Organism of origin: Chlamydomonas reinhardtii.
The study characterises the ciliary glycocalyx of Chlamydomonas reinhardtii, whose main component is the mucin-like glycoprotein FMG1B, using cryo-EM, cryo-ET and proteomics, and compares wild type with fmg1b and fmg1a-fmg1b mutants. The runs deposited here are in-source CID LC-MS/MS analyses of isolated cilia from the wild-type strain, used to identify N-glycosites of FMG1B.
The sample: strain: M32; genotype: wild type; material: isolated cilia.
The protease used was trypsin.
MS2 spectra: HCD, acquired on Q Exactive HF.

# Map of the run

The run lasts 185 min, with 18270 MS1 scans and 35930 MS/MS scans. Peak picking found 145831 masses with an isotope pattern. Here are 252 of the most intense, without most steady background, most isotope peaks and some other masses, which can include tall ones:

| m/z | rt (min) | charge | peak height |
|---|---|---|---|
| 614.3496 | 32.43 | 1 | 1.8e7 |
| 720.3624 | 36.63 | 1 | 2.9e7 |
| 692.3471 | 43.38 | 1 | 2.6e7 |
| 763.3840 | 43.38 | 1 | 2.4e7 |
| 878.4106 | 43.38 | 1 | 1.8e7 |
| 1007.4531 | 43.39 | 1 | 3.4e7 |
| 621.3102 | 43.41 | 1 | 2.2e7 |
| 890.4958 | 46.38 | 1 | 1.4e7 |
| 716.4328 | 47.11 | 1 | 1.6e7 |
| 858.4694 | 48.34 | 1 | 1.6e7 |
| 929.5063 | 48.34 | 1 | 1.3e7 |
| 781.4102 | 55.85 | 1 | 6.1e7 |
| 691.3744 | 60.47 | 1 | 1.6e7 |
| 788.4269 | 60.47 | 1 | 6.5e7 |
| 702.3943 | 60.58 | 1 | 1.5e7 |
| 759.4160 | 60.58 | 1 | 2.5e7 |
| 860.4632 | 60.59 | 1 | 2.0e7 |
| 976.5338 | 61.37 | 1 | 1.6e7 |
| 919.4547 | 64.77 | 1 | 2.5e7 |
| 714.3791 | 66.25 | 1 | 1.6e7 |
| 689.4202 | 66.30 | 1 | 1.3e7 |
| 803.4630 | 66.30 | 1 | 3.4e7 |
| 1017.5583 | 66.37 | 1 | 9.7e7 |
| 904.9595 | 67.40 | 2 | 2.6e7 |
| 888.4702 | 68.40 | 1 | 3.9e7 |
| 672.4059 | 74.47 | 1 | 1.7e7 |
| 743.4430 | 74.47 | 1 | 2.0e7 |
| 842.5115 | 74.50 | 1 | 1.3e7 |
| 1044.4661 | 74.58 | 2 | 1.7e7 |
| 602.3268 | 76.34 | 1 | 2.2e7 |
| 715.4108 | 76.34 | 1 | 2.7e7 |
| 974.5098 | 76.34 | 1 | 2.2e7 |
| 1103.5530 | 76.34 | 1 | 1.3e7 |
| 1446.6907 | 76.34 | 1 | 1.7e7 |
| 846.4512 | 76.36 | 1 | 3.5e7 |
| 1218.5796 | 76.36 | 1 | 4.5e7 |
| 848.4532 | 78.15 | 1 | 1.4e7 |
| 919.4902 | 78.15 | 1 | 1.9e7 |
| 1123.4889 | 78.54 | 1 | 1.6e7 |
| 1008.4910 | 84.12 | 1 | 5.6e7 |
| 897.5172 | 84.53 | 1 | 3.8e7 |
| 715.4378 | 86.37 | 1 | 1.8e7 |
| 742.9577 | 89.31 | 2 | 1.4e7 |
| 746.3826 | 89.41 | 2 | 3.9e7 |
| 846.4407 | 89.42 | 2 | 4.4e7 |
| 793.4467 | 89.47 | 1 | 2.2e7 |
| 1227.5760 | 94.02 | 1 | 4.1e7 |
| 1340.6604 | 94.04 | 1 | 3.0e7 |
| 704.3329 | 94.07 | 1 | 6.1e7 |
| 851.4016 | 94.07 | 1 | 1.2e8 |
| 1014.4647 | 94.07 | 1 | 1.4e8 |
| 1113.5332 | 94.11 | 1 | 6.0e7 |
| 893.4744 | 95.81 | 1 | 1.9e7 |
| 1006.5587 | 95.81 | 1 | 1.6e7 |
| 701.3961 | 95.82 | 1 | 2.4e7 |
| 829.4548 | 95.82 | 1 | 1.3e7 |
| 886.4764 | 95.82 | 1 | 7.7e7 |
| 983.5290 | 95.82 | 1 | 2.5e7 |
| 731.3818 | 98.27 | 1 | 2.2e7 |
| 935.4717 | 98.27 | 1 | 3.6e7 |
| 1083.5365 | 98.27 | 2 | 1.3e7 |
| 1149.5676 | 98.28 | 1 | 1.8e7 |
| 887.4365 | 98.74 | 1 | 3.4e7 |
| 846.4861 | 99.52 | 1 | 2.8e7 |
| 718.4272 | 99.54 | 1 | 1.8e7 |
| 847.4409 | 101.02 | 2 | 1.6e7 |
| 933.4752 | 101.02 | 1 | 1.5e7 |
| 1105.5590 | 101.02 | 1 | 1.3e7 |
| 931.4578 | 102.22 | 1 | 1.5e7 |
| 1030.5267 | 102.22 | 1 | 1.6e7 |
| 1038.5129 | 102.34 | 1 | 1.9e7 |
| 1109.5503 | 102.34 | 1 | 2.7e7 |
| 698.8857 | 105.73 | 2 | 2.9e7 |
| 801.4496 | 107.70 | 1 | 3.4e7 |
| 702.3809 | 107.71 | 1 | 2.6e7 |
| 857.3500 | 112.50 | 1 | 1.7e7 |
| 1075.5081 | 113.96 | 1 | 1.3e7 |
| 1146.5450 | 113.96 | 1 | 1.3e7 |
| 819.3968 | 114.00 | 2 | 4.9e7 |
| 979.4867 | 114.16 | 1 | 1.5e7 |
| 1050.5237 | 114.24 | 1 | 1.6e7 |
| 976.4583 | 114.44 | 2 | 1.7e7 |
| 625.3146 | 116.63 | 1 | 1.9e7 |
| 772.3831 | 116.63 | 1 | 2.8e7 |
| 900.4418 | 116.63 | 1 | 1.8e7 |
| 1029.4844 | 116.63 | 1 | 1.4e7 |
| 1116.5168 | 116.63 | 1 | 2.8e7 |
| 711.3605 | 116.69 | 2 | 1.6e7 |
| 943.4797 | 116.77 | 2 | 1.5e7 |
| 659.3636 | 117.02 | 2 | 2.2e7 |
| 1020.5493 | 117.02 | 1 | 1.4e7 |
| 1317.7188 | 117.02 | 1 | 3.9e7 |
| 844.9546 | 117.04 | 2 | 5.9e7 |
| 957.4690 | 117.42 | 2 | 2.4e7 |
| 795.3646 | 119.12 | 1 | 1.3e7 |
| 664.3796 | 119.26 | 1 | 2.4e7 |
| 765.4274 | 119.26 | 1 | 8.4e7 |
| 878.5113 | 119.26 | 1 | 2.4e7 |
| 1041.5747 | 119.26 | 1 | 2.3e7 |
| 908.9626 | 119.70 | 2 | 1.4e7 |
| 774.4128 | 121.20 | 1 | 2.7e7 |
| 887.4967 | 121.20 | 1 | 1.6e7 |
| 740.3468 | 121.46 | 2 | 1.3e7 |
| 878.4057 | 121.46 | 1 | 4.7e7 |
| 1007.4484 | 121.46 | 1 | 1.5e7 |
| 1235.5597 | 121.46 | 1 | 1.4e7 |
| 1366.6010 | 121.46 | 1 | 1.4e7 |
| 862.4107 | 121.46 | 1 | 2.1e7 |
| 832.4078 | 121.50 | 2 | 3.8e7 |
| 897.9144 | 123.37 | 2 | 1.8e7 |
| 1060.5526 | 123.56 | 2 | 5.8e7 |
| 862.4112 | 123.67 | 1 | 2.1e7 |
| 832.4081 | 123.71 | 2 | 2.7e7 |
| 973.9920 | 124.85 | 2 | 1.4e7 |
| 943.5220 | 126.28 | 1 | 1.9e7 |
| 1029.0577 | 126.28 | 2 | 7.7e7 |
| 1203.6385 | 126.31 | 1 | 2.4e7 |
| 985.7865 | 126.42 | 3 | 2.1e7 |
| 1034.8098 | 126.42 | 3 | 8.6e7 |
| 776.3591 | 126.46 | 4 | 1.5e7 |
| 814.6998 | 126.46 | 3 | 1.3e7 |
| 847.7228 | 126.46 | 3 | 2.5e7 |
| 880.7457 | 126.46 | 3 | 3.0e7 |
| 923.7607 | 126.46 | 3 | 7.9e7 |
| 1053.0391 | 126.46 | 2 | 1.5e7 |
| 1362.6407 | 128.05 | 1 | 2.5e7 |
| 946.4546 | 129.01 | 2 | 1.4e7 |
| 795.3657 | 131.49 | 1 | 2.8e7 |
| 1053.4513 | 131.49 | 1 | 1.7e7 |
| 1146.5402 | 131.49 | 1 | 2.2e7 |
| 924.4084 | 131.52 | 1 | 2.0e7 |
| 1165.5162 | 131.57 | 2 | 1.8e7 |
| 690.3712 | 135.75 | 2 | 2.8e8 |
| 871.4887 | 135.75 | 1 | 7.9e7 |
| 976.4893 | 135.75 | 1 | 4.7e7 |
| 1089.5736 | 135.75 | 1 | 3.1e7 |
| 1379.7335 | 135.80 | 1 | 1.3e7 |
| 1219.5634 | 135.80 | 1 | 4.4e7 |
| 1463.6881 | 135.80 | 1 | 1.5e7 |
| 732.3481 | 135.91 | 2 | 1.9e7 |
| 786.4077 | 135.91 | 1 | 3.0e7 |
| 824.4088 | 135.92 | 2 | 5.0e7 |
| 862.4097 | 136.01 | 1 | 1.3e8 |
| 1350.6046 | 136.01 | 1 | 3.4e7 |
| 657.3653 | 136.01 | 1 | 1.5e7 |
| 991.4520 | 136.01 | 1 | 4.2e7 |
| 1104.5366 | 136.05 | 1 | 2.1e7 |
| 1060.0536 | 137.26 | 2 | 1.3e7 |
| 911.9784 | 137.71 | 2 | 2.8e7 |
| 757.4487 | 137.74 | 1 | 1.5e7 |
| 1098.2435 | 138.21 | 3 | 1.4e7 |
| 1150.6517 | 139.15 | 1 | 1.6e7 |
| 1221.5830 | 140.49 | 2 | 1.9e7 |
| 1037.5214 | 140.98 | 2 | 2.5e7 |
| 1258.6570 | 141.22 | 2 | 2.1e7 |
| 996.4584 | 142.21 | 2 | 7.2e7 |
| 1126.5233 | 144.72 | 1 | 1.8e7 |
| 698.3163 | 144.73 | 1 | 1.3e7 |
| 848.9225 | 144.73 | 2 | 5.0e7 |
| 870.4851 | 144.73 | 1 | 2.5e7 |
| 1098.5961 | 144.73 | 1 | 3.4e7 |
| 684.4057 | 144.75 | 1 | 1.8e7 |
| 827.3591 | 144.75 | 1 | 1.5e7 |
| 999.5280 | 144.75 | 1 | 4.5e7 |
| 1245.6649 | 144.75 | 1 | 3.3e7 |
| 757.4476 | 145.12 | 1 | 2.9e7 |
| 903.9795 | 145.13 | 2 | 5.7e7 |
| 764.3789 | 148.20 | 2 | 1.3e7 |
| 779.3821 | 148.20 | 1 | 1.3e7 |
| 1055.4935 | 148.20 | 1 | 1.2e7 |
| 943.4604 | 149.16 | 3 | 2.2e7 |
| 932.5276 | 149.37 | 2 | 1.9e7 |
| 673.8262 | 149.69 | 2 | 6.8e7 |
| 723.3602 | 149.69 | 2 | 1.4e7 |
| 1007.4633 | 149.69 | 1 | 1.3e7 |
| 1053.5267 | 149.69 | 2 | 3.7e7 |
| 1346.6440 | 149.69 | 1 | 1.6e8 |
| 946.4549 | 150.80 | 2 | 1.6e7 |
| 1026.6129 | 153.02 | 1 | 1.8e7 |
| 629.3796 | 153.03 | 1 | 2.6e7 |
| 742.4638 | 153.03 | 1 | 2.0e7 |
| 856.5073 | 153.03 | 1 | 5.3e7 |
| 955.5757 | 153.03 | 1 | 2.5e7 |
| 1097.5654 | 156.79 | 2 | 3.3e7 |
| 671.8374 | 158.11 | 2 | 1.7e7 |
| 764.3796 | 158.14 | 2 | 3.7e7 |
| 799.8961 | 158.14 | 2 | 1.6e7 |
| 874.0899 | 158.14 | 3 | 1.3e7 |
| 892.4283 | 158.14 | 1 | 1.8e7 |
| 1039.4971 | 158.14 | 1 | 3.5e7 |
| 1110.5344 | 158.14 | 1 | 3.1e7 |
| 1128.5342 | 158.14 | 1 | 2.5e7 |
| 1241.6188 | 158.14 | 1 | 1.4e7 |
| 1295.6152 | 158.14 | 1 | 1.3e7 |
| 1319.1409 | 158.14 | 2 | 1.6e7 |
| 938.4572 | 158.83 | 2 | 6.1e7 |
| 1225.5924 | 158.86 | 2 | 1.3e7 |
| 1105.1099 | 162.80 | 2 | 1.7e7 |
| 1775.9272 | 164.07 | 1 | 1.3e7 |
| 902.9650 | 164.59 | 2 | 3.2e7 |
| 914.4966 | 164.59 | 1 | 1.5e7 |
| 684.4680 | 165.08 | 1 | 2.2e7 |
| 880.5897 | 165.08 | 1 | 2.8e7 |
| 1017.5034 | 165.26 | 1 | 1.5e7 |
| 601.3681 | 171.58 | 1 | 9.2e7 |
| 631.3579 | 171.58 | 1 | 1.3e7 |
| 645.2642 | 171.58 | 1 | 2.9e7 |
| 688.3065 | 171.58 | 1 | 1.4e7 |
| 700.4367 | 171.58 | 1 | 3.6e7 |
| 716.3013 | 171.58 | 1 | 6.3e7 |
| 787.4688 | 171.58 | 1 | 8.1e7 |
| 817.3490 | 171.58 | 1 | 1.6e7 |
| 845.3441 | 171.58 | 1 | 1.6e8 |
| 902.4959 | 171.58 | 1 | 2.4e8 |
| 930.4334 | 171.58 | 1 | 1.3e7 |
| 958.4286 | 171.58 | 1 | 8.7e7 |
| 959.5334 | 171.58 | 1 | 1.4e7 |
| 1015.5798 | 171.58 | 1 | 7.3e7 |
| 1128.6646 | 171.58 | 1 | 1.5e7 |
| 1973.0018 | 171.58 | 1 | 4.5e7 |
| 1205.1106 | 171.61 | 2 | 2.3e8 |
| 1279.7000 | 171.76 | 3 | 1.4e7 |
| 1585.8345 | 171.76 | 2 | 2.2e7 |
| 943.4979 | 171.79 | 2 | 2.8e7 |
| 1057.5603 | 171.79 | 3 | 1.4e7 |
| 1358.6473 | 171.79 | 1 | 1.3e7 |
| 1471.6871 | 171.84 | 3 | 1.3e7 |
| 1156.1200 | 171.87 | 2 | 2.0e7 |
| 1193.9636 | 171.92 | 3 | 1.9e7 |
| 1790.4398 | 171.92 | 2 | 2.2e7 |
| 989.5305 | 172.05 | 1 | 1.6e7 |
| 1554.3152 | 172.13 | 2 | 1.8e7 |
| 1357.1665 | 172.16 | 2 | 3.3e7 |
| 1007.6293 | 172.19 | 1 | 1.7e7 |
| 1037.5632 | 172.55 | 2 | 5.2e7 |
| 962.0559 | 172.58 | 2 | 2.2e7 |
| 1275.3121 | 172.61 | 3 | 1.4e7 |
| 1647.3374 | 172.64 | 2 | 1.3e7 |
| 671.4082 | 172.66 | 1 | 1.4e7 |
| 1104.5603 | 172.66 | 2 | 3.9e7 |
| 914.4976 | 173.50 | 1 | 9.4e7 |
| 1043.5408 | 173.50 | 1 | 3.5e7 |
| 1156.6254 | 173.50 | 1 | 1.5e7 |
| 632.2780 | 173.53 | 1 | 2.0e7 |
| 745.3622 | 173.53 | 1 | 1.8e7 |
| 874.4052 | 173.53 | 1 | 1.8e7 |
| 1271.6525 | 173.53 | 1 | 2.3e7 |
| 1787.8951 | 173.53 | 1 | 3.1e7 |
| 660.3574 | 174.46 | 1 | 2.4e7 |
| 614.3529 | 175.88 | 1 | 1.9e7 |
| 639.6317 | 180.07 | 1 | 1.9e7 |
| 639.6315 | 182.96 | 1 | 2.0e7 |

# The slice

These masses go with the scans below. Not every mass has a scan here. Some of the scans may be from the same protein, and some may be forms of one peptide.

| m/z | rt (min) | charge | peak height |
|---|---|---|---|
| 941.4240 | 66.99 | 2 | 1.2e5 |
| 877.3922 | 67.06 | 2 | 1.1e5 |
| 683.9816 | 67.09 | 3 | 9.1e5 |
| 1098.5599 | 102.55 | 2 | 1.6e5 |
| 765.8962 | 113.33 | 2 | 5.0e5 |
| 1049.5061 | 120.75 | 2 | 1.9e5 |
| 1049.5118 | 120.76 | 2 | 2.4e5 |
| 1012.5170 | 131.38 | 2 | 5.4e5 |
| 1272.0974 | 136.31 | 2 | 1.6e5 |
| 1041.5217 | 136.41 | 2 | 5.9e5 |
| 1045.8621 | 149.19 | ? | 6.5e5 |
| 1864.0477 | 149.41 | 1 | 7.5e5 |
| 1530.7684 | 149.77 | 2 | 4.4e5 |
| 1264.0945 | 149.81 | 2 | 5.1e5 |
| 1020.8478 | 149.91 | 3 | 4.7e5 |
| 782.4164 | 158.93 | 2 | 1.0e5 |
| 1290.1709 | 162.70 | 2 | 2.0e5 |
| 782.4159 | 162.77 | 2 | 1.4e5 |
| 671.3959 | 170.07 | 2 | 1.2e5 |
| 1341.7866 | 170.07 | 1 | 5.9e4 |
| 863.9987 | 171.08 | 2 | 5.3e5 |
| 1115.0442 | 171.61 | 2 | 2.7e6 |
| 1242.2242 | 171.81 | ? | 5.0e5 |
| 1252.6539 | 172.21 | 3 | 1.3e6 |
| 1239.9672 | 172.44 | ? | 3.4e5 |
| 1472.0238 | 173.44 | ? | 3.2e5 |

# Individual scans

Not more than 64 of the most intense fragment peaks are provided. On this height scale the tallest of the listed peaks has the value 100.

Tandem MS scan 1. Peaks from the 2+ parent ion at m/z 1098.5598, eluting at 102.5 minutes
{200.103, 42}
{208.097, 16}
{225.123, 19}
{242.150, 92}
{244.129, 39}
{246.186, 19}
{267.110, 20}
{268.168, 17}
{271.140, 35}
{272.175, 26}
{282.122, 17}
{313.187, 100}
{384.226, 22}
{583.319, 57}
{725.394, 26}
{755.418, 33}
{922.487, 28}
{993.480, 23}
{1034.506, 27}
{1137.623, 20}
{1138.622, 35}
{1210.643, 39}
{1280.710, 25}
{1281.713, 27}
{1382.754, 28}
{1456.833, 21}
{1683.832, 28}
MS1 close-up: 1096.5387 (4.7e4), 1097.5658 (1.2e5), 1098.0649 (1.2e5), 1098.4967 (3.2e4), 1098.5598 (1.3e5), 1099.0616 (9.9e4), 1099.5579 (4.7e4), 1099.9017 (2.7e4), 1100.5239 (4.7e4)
Putative peptide: LQAAQDDATAAAAGLTAAHEAVK via the M+2 peak (65%); LQAAQ(+0.98)DDATAAAAGLTAAHEAVK via the M+1 peak (25%)
A deamidated peptide is hard to tell from a heavier isotope of the unmodified one.
Ion assignments (first sequence): 583.319 (y5), 725.394 (y7), 1138.622 (y12), 1280.710 (y14), 242.150 (b2), 313.187 (b3), 384.226 (b4), 225.123 (b2-NH3), 200.103 (int QA), 244.129 (int ATA), 267.110 (int HE), 271.140 (int QAA), 1281.713 (y14 isotope)

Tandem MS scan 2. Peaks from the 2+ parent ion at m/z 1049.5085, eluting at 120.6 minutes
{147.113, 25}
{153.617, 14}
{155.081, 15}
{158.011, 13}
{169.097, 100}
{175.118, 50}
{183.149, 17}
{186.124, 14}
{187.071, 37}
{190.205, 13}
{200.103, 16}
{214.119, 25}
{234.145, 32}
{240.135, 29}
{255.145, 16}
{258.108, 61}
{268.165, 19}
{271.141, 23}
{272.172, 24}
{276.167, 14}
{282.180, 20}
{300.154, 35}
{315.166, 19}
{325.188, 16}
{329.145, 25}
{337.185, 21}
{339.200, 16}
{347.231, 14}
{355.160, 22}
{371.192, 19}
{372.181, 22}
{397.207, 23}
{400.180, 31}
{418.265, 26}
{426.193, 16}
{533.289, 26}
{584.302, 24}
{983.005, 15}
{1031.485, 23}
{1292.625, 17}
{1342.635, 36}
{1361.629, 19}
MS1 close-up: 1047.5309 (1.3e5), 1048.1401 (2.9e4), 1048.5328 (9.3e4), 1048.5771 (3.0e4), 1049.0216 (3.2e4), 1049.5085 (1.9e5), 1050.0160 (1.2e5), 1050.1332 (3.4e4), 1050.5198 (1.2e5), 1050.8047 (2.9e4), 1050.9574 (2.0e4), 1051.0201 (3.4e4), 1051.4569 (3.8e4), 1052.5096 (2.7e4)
Putative peptide: AAAGELAASGSFGM(+15.99)GTGLDALSK (90%)
Ion assignments: 147.113 (y1), 234.145 (y2), 347.231 (y3), 418.265 (y4), 533.289 (y5), 214.119 (b3), 271.141 (b4), 400.180 (b5), 584.302 (b7), 186.124 (a3), 200.103 (int AAG), 258.108 (int AGE), 300.154 (int GEL), 329.145 (int AAGE), 371.192 (int AGEL)

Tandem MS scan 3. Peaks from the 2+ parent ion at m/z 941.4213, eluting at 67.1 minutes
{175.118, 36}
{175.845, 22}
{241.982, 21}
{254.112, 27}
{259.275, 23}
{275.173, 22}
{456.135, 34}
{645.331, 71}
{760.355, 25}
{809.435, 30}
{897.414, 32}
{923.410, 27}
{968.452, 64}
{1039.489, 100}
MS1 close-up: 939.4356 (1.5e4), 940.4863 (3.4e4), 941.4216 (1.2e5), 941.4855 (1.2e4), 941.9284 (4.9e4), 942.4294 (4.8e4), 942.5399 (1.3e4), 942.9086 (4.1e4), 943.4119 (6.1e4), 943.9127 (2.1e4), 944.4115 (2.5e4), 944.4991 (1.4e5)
Putative peptide: QDGGDEAAVAAHDAGSSPAR (90%)
Ion assignments: 175.118 (y1), 645.331 (y7), 760.355 (y8), 897.414 (y9), 968.452 (y10), 1039.489 (y11), 456.135 (b5-NH3)

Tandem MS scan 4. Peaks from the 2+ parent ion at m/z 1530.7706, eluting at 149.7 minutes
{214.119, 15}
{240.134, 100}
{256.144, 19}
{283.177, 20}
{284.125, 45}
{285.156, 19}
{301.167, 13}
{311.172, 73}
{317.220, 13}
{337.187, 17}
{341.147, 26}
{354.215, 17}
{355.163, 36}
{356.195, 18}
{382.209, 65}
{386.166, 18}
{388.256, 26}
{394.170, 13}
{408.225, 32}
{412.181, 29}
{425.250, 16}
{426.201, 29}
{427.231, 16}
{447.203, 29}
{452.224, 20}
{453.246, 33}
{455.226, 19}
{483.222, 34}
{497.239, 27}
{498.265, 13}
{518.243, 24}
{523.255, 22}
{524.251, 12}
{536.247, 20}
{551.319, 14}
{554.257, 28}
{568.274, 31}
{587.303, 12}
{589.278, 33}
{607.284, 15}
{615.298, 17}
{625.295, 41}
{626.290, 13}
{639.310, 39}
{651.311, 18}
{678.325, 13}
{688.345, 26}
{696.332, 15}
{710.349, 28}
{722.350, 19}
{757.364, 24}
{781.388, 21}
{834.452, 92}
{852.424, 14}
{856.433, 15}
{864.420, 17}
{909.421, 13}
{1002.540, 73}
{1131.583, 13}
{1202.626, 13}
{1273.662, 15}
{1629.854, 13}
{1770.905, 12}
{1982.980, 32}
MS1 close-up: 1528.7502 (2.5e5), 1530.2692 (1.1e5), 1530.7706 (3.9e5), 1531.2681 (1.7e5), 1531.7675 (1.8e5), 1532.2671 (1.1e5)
Putative peptide: AAAPAAPADGAAAAPDAAAAAAAAAEPAPWYAAVK via the M+1 peak (90%)
Ion assignments: 317.220 (y3), 388.256 (y4), 551.319 (y5), 834.452 (y7), 1002.540 (y9), 1131.583 (y10), 1202.626 (y11), 1273.662 (y12), 1770.905 (y19), 1982.980 (y21), 214.119 (b3), 311.172 (b4), 382.209 (b5), 453.246 (b6), 864.420 (b11), 283.177 (a4), 354.215 (a5), 425.250 (a6), 240.134 (int AAP), 284.125 (int PAD), 285.156 (int AAAA), 337.187 (int PAAP), 341.147 (int PADG), 355.163 (int APAD), 408.225 (int PAAPA), 412.181 (int PADGA), 426.201 (int PDAAA), 447.203 (int PWY), 483.222 (int PADGAA), 497.239 (int PDAAAA), 518.243 (int APWY), 523.255 (int PAAPAD), 589.278 (int PWYAA), 688.345 (int PWYAAV)

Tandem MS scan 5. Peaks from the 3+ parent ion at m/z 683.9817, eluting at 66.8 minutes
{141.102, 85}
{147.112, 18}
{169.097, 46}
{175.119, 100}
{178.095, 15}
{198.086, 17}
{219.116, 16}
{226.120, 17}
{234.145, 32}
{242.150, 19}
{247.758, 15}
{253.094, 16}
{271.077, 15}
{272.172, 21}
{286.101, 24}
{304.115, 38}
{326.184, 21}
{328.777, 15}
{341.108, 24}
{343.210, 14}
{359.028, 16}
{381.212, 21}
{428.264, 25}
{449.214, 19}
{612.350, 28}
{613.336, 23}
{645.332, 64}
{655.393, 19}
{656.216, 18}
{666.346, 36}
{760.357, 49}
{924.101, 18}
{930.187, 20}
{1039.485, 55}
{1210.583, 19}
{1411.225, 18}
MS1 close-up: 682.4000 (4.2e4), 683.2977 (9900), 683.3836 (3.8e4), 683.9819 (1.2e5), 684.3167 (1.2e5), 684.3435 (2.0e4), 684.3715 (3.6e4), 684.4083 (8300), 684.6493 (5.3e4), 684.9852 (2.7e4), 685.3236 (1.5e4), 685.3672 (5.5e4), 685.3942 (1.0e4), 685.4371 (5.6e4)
Against scan 3, the neutral mass is about 168.10 Da heavier. Shared peaks include scan 3's y1, y7, y8 and y11.
Putative peptide: PAQDGGDEAAVAAHDAGSSPAR (90%)
Ion assignments: 175.119 (y1), 343.210 (y3), 645.332 (y7), 760.357 (y8), 449.214 (y9++), 1039.485 (y11), 169.097 (b2), 326.184 (y3-NH3), 141.102 (a2), 242.150 (int AAV), 253.094 (int HD)

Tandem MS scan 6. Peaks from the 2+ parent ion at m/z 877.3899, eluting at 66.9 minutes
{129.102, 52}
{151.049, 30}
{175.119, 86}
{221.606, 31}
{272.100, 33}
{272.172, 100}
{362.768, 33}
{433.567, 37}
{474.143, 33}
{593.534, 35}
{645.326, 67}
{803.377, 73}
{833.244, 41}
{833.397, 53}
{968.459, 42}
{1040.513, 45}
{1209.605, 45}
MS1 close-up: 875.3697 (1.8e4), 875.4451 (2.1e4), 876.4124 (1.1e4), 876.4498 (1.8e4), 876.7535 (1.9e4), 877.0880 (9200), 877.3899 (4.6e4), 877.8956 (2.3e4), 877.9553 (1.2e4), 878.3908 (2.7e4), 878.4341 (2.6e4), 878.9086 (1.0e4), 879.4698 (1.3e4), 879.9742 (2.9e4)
Relative to scan 3, the neutral mass is about 128.06 Da lighter. Recurring here: scan 3's y1, y7 and y10.
Putative peptide: DGGDEAAVAAHDAGSSPAR (80%)
Ion assignments: 175.119 (y1), 645.326 (y7), 968.459 (y10), 1209.605 (y13), 474.143 (b5)

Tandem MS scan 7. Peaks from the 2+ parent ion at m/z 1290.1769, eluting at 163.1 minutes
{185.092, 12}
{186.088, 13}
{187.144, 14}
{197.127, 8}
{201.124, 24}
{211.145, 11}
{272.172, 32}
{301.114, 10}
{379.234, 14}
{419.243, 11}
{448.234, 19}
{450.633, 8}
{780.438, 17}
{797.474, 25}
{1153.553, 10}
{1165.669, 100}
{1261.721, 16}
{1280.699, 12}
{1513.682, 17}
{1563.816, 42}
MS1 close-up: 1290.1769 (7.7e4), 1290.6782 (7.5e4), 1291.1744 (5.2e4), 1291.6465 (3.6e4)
Putative peptide: MTTDGQVLVAPADDPSLAPPLAPFR (60%)
Ion assignments: 419.243 (y3), 797.474 (y7), 1165.669 (y11), 1280.699 (y12), 1563.816 (y15), 780.438 (y7-NH3), 185.092 (int PS), 186.088 (int GQ), 201.124 (int SL), 211.145 (int PL), 301.114 (int DGQ), 379.234 (int LAPP)

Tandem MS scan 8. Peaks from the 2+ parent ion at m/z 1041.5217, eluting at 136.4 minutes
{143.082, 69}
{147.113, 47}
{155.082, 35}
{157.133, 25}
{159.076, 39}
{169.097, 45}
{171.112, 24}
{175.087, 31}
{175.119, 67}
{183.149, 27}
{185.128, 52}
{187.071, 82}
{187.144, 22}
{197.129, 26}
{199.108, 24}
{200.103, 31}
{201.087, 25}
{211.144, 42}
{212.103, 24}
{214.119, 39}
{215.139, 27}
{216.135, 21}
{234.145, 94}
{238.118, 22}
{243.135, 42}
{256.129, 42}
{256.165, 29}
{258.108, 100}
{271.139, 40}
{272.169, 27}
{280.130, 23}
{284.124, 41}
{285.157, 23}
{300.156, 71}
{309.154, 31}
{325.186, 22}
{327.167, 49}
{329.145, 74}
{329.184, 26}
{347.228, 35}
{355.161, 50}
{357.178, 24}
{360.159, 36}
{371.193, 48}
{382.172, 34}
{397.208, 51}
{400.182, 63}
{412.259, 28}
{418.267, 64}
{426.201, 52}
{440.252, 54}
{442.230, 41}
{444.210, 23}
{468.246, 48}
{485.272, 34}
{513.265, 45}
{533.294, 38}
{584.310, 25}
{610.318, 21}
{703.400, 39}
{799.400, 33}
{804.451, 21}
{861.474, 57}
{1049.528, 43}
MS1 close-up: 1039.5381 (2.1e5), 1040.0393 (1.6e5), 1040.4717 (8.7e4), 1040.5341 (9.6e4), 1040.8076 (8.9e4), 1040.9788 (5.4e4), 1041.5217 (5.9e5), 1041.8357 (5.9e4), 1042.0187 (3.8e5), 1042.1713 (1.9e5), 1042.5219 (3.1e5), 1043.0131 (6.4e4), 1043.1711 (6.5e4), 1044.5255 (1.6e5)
Compared with scan 2, this peptide measures about 15.97 Da lighter. Shared peaks include that scan's b4, b5, b7, y1, y2, y3, y4 and y5.
Putative peptide: AAAGELAASGSFGMGTGLDALSK (99%)
Ion assignments: 147.113 (y1), 234.145 (y2), 347.228 (y3), 418.267 (y4), 533.294 (y5), 703.400 (y7), 804.451 (y8), 861.474 (y9), 1049.528 (y11), 143.082 (b2), 214.119 (b3), 271.139 (b4), 400.182 (b5), 513.265 (b6), 584.310 (b7), 799.400 (b10), 216.135 (y2-H2O), 382.172 (b5-H2O), 485.272 (a6), 200.103 (int AAG), 256.165 (int LAA), 258.108 (int AGE), 300.156 (int GEL), 329.145 (int AAGE), 329.184 (int GTGL), 357.178 (int GLDA), 371.193 (int AGEL)

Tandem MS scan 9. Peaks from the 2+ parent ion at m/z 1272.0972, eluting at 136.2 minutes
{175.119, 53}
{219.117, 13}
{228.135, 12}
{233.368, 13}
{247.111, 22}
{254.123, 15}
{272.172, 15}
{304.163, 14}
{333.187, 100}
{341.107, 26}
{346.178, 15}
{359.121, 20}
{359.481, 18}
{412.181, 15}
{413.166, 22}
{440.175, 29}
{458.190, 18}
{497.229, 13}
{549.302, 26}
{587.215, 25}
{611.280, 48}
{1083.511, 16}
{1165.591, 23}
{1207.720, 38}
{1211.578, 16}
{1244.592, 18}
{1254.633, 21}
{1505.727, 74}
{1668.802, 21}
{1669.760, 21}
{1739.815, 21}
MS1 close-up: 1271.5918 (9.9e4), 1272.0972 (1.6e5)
Putative peptide: EDNVM(+15.99)VVAYPAGDVLVQDYDGTR via the M+1 peak (90%)
Ion assignments: 175.119 (y1), 333.187 (y3), 611.280 (y5), 1165.591 (y10), 1505.727 (y14), 1668.802 (y15), 1739.815 (y16), 359.121 (b3), 458.190 (b4), 341.107 (b3-H2O), 440.175 (b4-H2O), 587.215 (b5-H2O), 219.117 (int VM(+15.99)-CO), 228.135 (int VQ), 247.111 (int VM(+15.99)), 346.178 (int VM(+15.99)V)

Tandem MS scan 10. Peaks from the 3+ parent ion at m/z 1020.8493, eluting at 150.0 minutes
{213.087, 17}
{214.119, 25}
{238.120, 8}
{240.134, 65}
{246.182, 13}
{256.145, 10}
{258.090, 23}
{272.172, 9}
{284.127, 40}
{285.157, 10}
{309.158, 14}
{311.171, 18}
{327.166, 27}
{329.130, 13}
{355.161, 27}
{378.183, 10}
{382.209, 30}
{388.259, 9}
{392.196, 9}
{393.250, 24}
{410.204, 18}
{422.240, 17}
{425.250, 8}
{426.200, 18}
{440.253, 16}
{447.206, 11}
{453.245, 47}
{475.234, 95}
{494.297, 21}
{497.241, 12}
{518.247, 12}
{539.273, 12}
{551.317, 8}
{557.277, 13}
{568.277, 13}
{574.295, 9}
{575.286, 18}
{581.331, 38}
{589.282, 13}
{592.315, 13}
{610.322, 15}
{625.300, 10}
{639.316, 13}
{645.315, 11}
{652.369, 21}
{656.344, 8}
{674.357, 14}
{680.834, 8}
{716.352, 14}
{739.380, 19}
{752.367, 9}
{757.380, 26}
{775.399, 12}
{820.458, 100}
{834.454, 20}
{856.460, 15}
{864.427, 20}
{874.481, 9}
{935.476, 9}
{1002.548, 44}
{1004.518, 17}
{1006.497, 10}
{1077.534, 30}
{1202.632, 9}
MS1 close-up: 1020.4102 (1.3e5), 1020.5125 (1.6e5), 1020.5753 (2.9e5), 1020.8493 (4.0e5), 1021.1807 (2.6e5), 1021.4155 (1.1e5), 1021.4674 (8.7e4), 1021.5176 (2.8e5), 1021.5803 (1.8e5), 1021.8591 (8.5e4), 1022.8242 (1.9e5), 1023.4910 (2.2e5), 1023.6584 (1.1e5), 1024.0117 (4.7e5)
Putative peptide: AAAPAAPADGAAAAPDAAAAAAAAAEPAPWYAAVK via the M+1 peak (90%)
Ion assignments: 246.182 (y2), 388.259 (y4), 551.317 (y5), 834.454 (y7), 1002.548 (y9), 1202.632 (y11), 214.119 (b3), 311.171 (b4), 382.209 (b5), 453.245 (b6), 864.427 (b11), 935.476 (b12), 1006.497 (b13), 1077.534 (b14), 425.250 (a6), 240.134 (int AAP), 284.127 (int PAD), 285.157 (int AAAA), 355.161 (int APAD), 426.200 (int PDAAA), 447.206 (int PWY), 589.282 (int PWYAA)

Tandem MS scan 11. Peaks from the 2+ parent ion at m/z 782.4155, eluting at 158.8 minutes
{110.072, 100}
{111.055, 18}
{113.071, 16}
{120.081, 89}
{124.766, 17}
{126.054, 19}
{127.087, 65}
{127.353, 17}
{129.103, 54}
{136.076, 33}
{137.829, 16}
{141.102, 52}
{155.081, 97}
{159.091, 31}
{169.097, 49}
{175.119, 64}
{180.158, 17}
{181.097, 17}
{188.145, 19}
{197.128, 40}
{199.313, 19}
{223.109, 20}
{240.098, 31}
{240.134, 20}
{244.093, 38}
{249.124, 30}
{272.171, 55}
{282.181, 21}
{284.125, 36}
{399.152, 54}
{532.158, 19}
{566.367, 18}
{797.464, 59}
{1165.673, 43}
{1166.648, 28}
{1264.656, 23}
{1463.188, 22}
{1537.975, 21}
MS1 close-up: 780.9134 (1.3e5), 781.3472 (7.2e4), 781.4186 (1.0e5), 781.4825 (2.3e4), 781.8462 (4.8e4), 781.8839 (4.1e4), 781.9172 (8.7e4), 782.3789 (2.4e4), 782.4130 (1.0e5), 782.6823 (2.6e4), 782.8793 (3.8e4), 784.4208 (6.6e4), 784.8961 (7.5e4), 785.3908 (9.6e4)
Putative peptide: PADDPSLAPPLAPFR (85%)
Ion assignments: 175.119 (y1), 797.464 (y7), 1165.673 (y11), 169.097 (b2), 284.125 (b3), 399.152 (b4), 141.102 (a2), 282.181 (int LAP), 120.081 (immonium F)

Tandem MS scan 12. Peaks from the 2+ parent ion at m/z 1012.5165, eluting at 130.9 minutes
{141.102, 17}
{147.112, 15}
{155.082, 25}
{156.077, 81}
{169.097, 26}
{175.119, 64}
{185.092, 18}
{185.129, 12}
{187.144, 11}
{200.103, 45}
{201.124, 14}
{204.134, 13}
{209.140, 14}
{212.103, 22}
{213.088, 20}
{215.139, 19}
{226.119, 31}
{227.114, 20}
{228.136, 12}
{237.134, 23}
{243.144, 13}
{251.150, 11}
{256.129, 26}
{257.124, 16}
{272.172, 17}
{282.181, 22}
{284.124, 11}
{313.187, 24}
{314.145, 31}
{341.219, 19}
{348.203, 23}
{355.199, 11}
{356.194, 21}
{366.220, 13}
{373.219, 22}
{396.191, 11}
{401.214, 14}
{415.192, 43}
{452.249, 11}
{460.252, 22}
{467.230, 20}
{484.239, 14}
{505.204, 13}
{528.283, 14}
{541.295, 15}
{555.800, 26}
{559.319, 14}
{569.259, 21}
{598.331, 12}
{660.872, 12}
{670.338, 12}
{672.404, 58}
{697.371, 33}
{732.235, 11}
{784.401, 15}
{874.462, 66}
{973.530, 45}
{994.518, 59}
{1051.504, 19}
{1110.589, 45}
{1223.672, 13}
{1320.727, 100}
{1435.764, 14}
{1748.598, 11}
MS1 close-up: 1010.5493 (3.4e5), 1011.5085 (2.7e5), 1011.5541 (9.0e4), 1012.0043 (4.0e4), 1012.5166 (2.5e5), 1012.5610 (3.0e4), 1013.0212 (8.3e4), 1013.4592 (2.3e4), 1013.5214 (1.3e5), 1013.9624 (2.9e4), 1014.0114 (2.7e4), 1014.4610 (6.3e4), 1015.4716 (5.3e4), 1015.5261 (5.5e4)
Putative peptide: AGAAGGGFDPLHVSDIVSPTR (99%)
Ion assignments: 175.119 (y1), 373.219 (y3), 460.252 (y4), 559.319 (y5), 672.404 (y6), 874.462 (y8), 973.530 (y9), 1110.589 (y10), 555.800 (y10++), 1223.672 (y11), 1320.727 (y12), 660.872 (y12++), 1435.764 (y13), 200.103 (b3), 1051.504 (b12), 356.194 (y3-NH3), 257.124 (int GAAG), 348.203 (int PLH)

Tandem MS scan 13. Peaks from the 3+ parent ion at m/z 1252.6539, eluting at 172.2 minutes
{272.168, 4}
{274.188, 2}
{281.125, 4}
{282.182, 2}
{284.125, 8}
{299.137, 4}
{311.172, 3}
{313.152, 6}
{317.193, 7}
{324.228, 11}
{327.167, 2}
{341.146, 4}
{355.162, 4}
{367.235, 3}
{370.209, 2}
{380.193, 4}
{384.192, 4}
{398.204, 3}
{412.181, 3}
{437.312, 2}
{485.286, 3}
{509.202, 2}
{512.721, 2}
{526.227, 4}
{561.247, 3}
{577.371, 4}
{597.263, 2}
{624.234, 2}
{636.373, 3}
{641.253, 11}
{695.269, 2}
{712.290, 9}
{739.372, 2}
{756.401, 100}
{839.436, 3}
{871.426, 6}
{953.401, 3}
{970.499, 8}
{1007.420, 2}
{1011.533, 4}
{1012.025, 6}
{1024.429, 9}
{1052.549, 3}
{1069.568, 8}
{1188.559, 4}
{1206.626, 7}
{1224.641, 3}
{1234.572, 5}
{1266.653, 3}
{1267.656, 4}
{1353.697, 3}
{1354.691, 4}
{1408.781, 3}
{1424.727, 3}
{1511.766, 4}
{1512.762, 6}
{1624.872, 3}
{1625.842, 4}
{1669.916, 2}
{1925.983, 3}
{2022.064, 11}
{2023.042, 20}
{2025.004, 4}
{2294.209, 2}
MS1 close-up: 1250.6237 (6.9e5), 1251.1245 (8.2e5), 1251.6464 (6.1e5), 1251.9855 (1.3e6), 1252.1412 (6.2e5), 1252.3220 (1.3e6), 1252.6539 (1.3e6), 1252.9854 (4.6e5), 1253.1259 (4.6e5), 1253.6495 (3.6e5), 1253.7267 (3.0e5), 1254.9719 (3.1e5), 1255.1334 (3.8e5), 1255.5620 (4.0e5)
Putative peptide: APGEGANDPSGAPLLLGTLPGGSVLSAFHVVDPAAAEAAR via the M+3 peak (90%)
Ion assignments: 317.193 (y3), 756.401 (y8), 871.426 (y9), 970.499 (y10), 1069.568 (y11), 1206.626 (y12), 1353.697 (y13), 1424.727 (y14), 1511.766 (y15), 1624.872 (y16), 2022.064 (y21), 1011.533 (y21++), 355.162 (b4), 412.181 (b5), 597.263 (b7), 712.290 (b8), 953.401 (b11), 1024.429 (b12), 1234.572 (b14), 739.372 (y8-NH3), 1052.549 (y11-NH3), 695.269 (b8-NH3), 1007.420 (b12-NH3), 1925.983 (b22-NH3), 327.167 (a4), 384.192 (a5), 282.182 (int APL), 284.125 (int PGE), 299.137 (int PGGS), 311.172 (int PAAA), 313.152 (int PSGA), 324.228 (int PLL), 341.146 (int PGEG), 398.204 (int PGGSV), 437.312 (int PLLL), 526.227 (int PGEGAN), 1354.691 (y13 isotope), 1512.762 (y15 isotope)

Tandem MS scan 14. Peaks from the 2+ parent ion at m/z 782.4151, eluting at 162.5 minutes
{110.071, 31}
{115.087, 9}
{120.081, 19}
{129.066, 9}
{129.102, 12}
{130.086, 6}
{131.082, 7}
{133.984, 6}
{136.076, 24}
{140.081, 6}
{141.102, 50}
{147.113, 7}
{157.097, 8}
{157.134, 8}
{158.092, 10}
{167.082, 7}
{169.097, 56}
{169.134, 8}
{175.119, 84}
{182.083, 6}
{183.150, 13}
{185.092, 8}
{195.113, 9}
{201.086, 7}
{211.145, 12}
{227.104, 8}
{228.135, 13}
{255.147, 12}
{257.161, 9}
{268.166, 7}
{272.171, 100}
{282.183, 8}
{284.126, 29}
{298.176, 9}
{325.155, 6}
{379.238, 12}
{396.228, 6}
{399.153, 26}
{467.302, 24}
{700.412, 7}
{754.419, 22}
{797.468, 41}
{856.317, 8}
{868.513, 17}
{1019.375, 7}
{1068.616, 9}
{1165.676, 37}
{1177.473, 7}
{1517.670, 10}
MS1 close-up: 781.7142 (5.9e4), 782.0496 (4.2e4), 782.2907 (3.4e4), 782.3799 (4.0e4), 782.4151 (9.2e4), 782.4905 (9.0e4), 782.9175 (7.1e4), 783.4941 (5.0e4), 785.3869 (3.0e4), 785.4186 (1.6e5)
Same precursor as scan 11, but 4 min later. Shared peaks include that scan's b2, b3, b4, y1, y7 and y11.
Putative peptide: PADDPSLAPPLAPFR (98%)
Ion assignments: 175.119 (y1), 700.412 (y6), 797.468 (y7), 868.513 (y8), 1068.616 (y10), 1165.676 (y11), 169.097 (b2), 284.126 (b3), 399.153 (b4), 158.092 (y1-NH3), 141.102 (a2), 157.097 (int PS-CO), 167.082 (int PS-H2O), 183.150 (int PL-CO), 185.092 (int PS), 195.113 (int PP), 211.145 (int PL), 282.183 (int LAP), 298.176 (int PSL), 379.238 (int LAPP), 120.081 (immonium F)

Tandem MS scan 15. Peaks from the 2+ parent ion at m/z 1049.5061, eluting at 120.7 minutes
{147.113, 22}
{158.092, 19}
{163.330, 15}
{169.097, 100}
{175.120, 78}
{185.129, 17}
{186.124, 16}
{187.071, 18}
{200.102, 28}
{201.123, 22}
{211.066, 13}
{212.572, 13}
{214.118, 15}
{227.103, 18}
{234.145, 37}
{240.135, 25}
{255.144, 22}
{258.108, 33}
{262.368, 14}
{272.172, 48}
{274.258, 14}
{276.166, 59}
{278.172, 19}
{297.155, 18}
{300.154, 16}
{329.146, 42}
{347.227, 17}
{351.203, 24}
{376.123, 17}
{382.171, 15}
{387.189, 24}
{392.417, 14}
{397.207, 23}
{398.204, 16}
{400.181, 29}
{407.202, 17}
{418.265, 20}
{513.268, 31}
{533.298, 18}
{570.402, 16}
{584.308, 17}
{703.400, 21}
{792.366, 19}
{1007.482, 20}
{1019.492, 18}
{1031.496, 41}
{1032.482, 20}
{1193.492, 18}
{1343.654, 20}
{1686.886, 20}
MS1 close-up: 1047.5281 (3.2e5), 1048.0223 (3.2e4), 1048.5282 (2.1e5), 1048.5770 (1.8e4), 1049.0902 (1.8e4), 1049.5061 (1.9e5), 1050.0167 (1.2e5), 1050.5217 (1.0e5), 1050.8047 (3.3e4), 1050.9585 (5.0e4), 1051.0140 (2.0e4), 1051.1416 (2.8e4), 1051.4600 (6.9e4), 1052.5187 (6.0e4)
The same precursor as scan 2 and at about the same time. The peaks in common include that scan's b3, b5, b7, y1, y2, y3, y4 and y5.
Putative peptide: AAAGELAASGSFGM(+15.99)GTGLDALSK (90%)
Ion assignments: 147.113 (y1), 234.145 (y2), 347.227 (y3), 418.265 (y4), 533.298 (y5), 703.400 (y7), 214.118 (b3), 400.181 (b5), 513.268 (b6), 584.308 (b7), 382.171 (b5-H2O), 186.124 (a3), 200.102 (int AAG), 258.108 (int AGE), 300.154 (int GEL), 329.146 (int AAGE), 387.189 (int TGLD)

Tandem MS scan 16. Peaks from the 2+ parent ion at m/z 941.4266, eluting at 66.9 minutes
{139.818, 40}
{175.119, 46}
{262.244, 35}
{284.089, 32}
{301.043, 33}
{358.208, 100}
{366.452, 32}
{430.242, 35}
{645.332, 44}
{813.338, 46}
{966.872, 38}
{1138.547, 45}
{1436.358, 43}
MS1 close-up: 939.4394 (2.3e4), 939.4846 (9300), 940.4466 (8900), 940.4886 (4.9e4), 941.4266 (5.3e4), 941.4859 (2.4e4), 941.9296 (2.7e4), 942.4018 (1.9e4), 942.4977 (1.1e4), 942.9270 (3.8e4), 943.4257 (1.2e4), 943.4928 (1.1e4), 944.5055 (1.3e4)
Putative peptide: QDGGDEAAVAAHDAGSSPAR (60%)
Ion assignments: 175.119 (y1), 430.242 (y4), 645.332 (y7), 1138.547 (y12), 284.089 (b3-NH3)

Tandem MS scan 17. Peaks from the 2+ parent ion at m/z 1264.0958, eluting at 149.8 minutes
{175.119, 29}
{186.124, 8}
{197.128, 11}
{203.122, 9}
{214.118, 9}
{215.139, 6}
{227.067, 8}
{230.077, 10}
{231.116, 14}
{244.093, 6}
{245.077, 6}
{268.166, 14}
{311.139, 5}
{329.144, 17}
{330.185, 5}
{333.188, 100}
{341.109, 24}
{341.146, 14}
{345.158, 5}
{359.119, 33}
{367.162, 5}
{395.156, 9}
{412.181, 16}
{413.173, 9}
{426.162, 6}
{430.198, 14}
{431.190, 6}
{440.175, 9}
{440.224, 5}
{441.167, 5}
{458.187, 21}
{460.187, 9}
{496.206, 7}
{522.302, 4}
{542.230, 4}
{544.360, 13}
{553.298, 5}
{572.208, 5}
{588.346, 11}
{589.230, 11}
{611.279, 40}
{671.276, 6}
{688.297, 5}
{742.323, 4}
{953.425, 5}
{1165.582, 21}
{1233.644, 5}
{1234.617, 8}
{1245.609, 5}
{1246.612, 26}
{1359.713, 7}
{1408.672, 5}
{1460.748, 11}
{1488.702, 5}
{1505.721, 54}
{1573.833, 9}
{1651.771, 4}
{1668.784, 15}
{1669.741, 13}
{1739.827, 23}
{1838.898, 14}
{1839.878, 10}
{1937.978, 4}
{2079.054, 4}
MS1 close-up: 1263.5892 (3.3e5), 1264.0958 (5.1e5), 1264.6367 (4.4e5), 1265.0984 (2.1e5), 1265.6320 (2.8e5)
Putative peptide: EDNVMVVAYPAGDVLVQDYDGTR via the M+1 peak (99%)
Ion assignments: 175.119 (y1), 333.188 (y3), 611.279 (y5), 953.425 (y8), 1165.582 (y10), 1408.672 (y13), 1505.721 (y14), 1668.784 (y15), 1739.827 (y16), 1838.898 (y17), 1937.978 (y18), 245.077 (b2), 359.119 (b3), 458.187 (b4), 589.230 (b5), 688.297 (b6), 430.198 (y4-H2O), 431.190 (y4-NH3), 1488.702 (y14-NH3), 1651.771 (y15-NH3), 227.067 (b2-H2O), 341.109 (b3-H2O), 440.175 (b4-H2O), 441.167 (b4-NH3), 572.208 (b5-NH3), 671.276 (b6-NH3), 186.124 (int NV-CO), 203.122 (int VM-CO), 214.118 (int NV), 230.077 (int DN), 231.116 (int VM), 244.093 (int QD), 329.144 (int DNV), 330.185 (int VMV), 341.146 (int PAGD), 345.158 (int NVM), 460.187 (int DNVM), 553.298 (int PAGDVL)

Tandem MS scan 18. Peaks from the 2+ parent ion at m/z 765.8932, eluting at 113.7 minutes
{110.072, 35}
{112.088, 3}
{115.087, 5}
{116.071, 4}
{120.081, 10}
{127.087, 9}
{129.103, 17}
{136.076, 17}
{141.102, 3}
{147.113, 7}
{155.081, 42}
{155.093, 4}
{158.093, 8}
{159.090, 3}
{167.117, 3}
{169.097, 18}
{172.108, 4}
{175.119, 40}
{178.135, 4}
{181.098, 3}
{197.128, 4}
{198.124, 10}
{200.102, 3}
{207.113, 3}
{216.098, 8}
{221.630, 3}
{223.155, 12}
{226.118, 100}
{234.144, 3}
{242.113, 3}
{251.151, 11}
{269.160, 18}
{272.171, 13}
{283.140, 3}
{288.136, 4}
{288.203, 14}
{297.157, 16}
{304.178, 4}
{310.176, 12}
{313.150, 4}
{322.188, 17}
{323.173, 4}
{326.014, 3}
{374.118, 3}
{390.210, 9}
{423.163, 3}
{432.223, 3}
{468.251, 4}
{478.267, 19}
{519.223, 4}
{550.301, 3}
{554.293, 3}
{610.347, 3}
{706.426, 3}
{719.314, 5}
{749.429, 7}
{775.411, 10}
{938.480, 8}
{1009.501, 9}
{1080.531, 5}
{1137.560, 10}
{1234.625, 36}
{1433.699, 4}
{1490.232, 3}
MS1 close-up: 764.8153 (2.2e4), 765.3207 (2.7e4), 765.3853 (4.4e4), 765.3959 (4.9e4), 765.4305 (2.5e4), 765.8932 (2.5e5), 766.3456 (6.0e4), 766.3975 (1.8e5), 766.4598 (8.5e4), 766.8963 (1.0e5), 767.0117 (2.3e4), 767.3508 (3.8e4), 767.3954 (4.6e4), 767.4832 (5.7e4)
Putative peptide: PGAAPGAAYGMAVELR (99%)
Ion assignments: 175.119 (y1), 288.203 (y2), 775.411 (y7), 938.480 (y8), 1009.501 (y9), 1080.531 (y10), 1137.560 (y11), 1234.625 (y12), 1433.699 (y15), 155.081 (b2), 226.118 (b3), 297.157 (b4), 158.093 (y1-NH3), 127.087 (a2), 198.124 (a3), 269.160 (a4), 141.102 (int AP-CO), 169.097 (int AP), 200.102 (int GAA), 112.088 (immonium R-NH3), 136.076 (immonium Y)

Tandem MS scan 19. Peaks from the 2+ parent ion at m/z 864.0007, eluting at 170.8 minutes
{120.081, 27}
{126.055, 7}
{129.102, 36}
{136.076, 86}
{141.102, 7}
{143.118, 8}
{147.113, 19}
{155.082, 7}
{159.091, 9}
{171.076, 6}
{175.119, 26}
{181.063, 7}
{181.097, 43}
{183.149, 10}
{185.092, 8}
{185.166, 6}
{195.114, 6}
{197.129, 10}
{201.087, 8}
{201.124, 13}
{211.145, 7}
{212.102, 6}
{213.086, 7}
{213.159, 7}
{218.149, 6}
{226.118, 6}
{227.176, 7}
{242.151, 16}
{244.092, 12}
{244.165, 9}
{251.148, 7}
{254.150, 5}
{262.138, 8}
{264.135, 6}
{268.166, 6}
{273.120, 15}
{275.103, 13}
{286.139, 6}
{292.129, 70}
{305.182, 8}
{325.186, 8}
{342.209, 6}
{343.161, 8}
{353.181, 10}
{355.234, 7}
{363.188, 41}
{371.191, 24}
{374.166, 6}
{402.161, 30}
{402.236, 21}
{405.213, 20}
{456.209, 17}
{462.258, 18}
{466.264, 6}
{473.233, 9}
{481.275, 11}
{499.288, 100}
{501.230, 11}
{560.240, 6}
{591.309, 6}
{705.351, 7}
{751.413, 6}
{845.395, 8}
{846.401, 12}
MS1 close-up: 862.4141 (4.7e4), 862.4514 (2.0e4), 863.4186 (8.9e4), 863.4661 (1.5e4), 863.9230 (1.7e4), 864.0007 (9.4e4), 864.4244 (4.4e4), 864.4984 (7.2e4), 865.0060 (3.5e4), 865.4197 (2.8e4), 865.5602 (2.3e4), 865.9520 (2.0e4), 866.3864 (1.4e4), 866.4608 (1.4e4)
Putative peptide: YQLLQAAVDLLPPSAK (90%)
Ion assignments: 147.113 (y1), 218.149 (y2), 305.182 (y3), 402.236 (y4), 499.288 (y5), 292.129 (b2), 405.213 (b3), 129.102 (y1-H2O), 201.124 (y2-NH3), 481.275 (y5-H2O), 275.103 (b2-NH3), 264.135 (a2), 242.151 (int AAV), 286.139 (int AVD), 353.181 (int PPSA), 355.234 (int QLL), 136.076 (immonium Y)

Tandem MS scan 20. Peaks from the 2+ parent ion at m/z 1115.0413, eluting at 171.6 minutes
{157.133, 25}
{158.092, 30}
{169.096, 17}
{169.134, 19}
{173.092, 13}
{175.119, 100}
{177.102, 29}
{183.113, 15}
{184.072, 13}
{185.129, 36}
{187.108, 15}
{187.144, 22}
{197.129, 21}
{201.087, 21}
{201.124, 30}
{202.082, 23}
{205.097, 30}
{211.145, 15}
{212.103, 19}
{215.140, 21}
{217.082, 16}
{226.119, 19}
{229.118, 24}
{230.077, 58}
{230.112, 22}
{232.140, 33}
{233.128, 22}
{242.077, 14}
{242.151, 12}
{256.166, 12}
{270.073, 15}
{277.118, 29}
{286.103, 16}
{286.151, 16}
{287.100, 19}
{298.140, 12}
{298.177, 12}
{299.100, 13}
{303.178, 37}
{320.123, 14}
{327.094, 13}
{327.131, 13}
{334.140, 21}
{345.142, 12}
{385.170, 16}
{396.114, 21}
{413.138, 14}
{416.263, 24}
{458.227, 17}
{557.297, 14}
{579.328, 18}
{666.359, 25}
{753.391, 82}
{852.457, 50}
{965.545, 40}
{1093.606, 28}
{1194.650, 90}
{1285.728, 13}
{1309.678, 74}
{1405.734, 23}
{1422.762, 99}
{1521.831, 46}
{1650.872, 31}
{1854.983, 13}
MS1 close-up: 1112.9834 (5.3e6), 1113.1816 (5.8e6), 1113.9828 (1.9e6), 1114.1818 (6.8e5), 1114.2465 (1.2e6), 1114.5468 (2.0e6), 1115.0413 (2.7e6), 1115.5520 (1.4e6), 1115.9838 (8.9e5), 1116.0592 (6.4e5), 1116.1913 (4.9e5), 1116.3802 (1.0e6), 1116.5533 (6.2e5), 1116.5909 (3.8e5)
Putative peptide: NDGSGFEVLDTQLVSSYLAGR via the M+1 peak (99%)
Ion assignments: 175.119 (y1), 232.140 (y2), 303.178 (y3), 416.263 (y4), 579.328 (y5), 666.359 (y6), 753.391 (y7), 852.457 (y8), 965.545 (y9), 1093.606 (y10), 1194.650 (y11), 1309.678 (y12), 1422.762 (y13), 1521.831 (y14), 1650.872 (y15), 230.077 (b2), 287.100 (b3), 158.092 (y1-NH3), 286.151 (y3-NH3), 1405.734 (y13-NH3), 270.073 (b3-NH3), 202.082 (a2), 157.133 (int LA-CO), 169.096 (int VS-H2O), 177.102 (int GF-CO), 185.129 (int LA), 187.108 (int VS), 201.124 (int EV-CO), 205.097 (int GF), 212.103 (int TQ-H2O), 217.082 (int DT), 229.118 (int EV), 230.112 (int TQ), 242.151 (int QL), 277.118 (int FE), 327.131 (int DTQ-H2O), 334.140 (int GFE), 345.142 (int DTQ), 458.227 (int LDTQ)

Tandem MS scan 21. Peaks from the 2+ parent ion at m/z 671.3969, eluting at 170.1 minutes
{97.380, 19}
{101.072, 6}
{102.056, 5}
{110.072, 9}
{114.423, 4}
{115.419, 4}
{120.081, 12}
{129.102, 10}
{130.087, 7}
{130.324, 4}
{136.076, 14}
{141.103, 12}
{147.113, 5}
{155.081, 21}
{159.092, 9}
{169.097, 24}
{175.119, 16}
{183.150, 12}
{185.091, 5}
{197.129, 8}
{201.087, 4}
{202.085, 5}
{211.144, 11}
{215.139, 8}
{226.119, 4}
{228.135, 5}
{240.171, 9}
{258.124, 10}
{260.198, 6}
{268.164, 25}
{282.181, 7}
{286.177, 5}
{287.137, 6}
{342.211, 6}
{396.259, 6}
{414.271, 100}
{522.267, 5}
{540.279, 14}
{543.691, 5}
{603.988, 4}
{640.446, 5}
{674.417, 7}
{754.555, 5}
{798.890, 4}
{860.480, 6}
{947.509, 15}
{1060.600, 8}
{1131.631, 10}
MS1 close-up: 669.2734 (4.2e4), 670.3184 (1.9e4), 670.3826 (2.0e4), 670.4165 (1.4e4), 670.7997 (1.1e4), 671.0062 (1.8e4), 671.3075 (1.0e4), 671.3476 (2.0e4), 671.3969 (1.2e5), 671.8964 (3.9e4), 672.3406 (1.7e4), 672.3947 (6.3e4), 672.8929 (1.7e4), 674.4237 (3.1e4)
Putative peptide: LPALSGETIATIR (99%)
Ion assignments: 175.119 (y1), 674.417 (y6), 860.480 (y8), 947.509 (y9), 1060.600 (y10), 1131.631 (y11), 211.144 (b2), 282.181 (b3), 183.150 (a2), 102.056 (immonium E)

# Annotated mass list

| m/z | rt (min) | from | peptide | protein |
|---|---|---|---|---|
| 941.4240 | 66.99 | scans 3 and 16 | QDGGDEAAVAAHDAGSSPAR | PF6 protein (Q9ATK5) |
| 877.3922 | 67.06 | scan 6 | DGGDEAAVAAHDAGSSPAR (uncertain) | PF6 protein (Q9ATK5), if the peptide is right |
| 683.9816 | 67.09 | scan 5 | PAQDGGDEAAVAAHDAGSSPAR | PF6 protein (Q9ATK5) |
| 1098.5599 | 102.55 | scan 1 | LQAAQDDATAAAAGLTAAHEAVK via the M+2 peak (uncertain) | PF6 protein (Q9ATK5) |
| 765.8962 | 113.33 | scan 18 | PGAAPGAAYGMAVELR | PF6 protein (Q9ATK5) |
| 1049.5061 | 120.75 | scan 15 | AAAGELAASGSFGM(+15.99)GTGLDALSK | PF6 protein (Q9ATK5) |
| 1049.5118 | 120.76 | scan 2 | AAAGELAASGSFGM(+15.99)GTGLDALSK | PF6 protein (Q9ATK5) |
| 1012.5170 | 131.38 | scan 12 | AGAAGGGFDPLHVSDIVSPTR | Uncharacterized protein (A0A2K3DXH3) |
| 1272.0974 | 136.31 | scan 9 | EDNVM(+15.99)VVAYPAGDVLVQDYDGTR via the M+1 peak | PF6 protein (Q9ATK5) |
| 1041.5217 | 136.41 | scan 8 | AAAGELAASGSFGMGTGLDALSK | PF6 protein (Q9ATK5) |
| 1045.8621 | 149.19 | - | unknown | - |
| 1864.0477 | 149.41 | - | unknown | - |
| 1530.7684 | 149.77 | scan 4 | AAAPAAPADGAAAAPDAAAAAAAAAEPAPWYAAVK via the M+1 peak | PF6 protein (Q9ATK5) |
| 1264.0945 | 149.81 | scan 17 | EDNVMVVAYPAGDVLVQDYDGTR via the M+1 peak | PF6 protein (Q9ATK5) |
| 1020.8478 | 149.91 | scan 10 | AAAPAAPADGAAAAPDAAAAAAAAAEPAPWYAAVK via the M+1 peak | PF6 protein (Q9ATK5) |
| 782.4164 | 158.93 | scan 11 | PADDPSLAPPLAPFR | PF6 protein (Q9ATK5) |
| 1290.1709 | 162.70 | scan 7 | MTTDGQVLVAPADDPSLAPPLAPFR (uncertain) | PF6 protein (Q9ATK5), if the peptide is right |
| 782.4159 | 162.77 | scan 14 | PADDPSLAPPLAPFR | PF6 protein (Q9ATK5) |
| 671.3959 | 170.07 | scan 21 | LPALSGETIATIR | PF6 protein (Q9ATK5) |
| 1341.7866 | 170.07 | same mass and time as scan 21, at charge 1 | LPALSGETIATIR | PF6 protein (Q9ATK5) |
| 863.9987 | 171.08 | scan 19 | YQLLQAAVDLLPPSAK | PF6 protein (Q9ATK5) |
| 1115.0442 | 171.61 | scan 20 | NDGSGFEVLDTQLVSSYLAGR via the M+1 peak | PF6 protein (Q9ATK5) |
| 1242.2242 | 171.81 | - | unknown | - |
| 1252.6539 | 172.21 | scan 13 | APGEGANDPSGAPLLLGTLPGGSVLSAFHVVDPAAAEAAR via the M+3 peak | PF6 protein (Q9ATK5) |
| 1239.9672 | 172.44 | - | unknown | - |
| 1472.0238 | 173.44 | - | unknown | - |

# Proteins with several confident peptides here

- Scans 1, 2, 3, 4, 5, 8, 9, 10, 11, 13, 14, 15, 17, 18, 19, 20 and 21: 12 peptides of PF6 protein (CHLRE_10g434400v5, Q9ATK5). These scans cover residues 141-163, 287-321, 704-726, 748-763, 945-984, 1095-1109, 1300-1322, 1629-1649, 1666-1681, 1783-1795 and 2193-2214 of its 2301 residues. Scans 6, 7 and 16 may belong here too.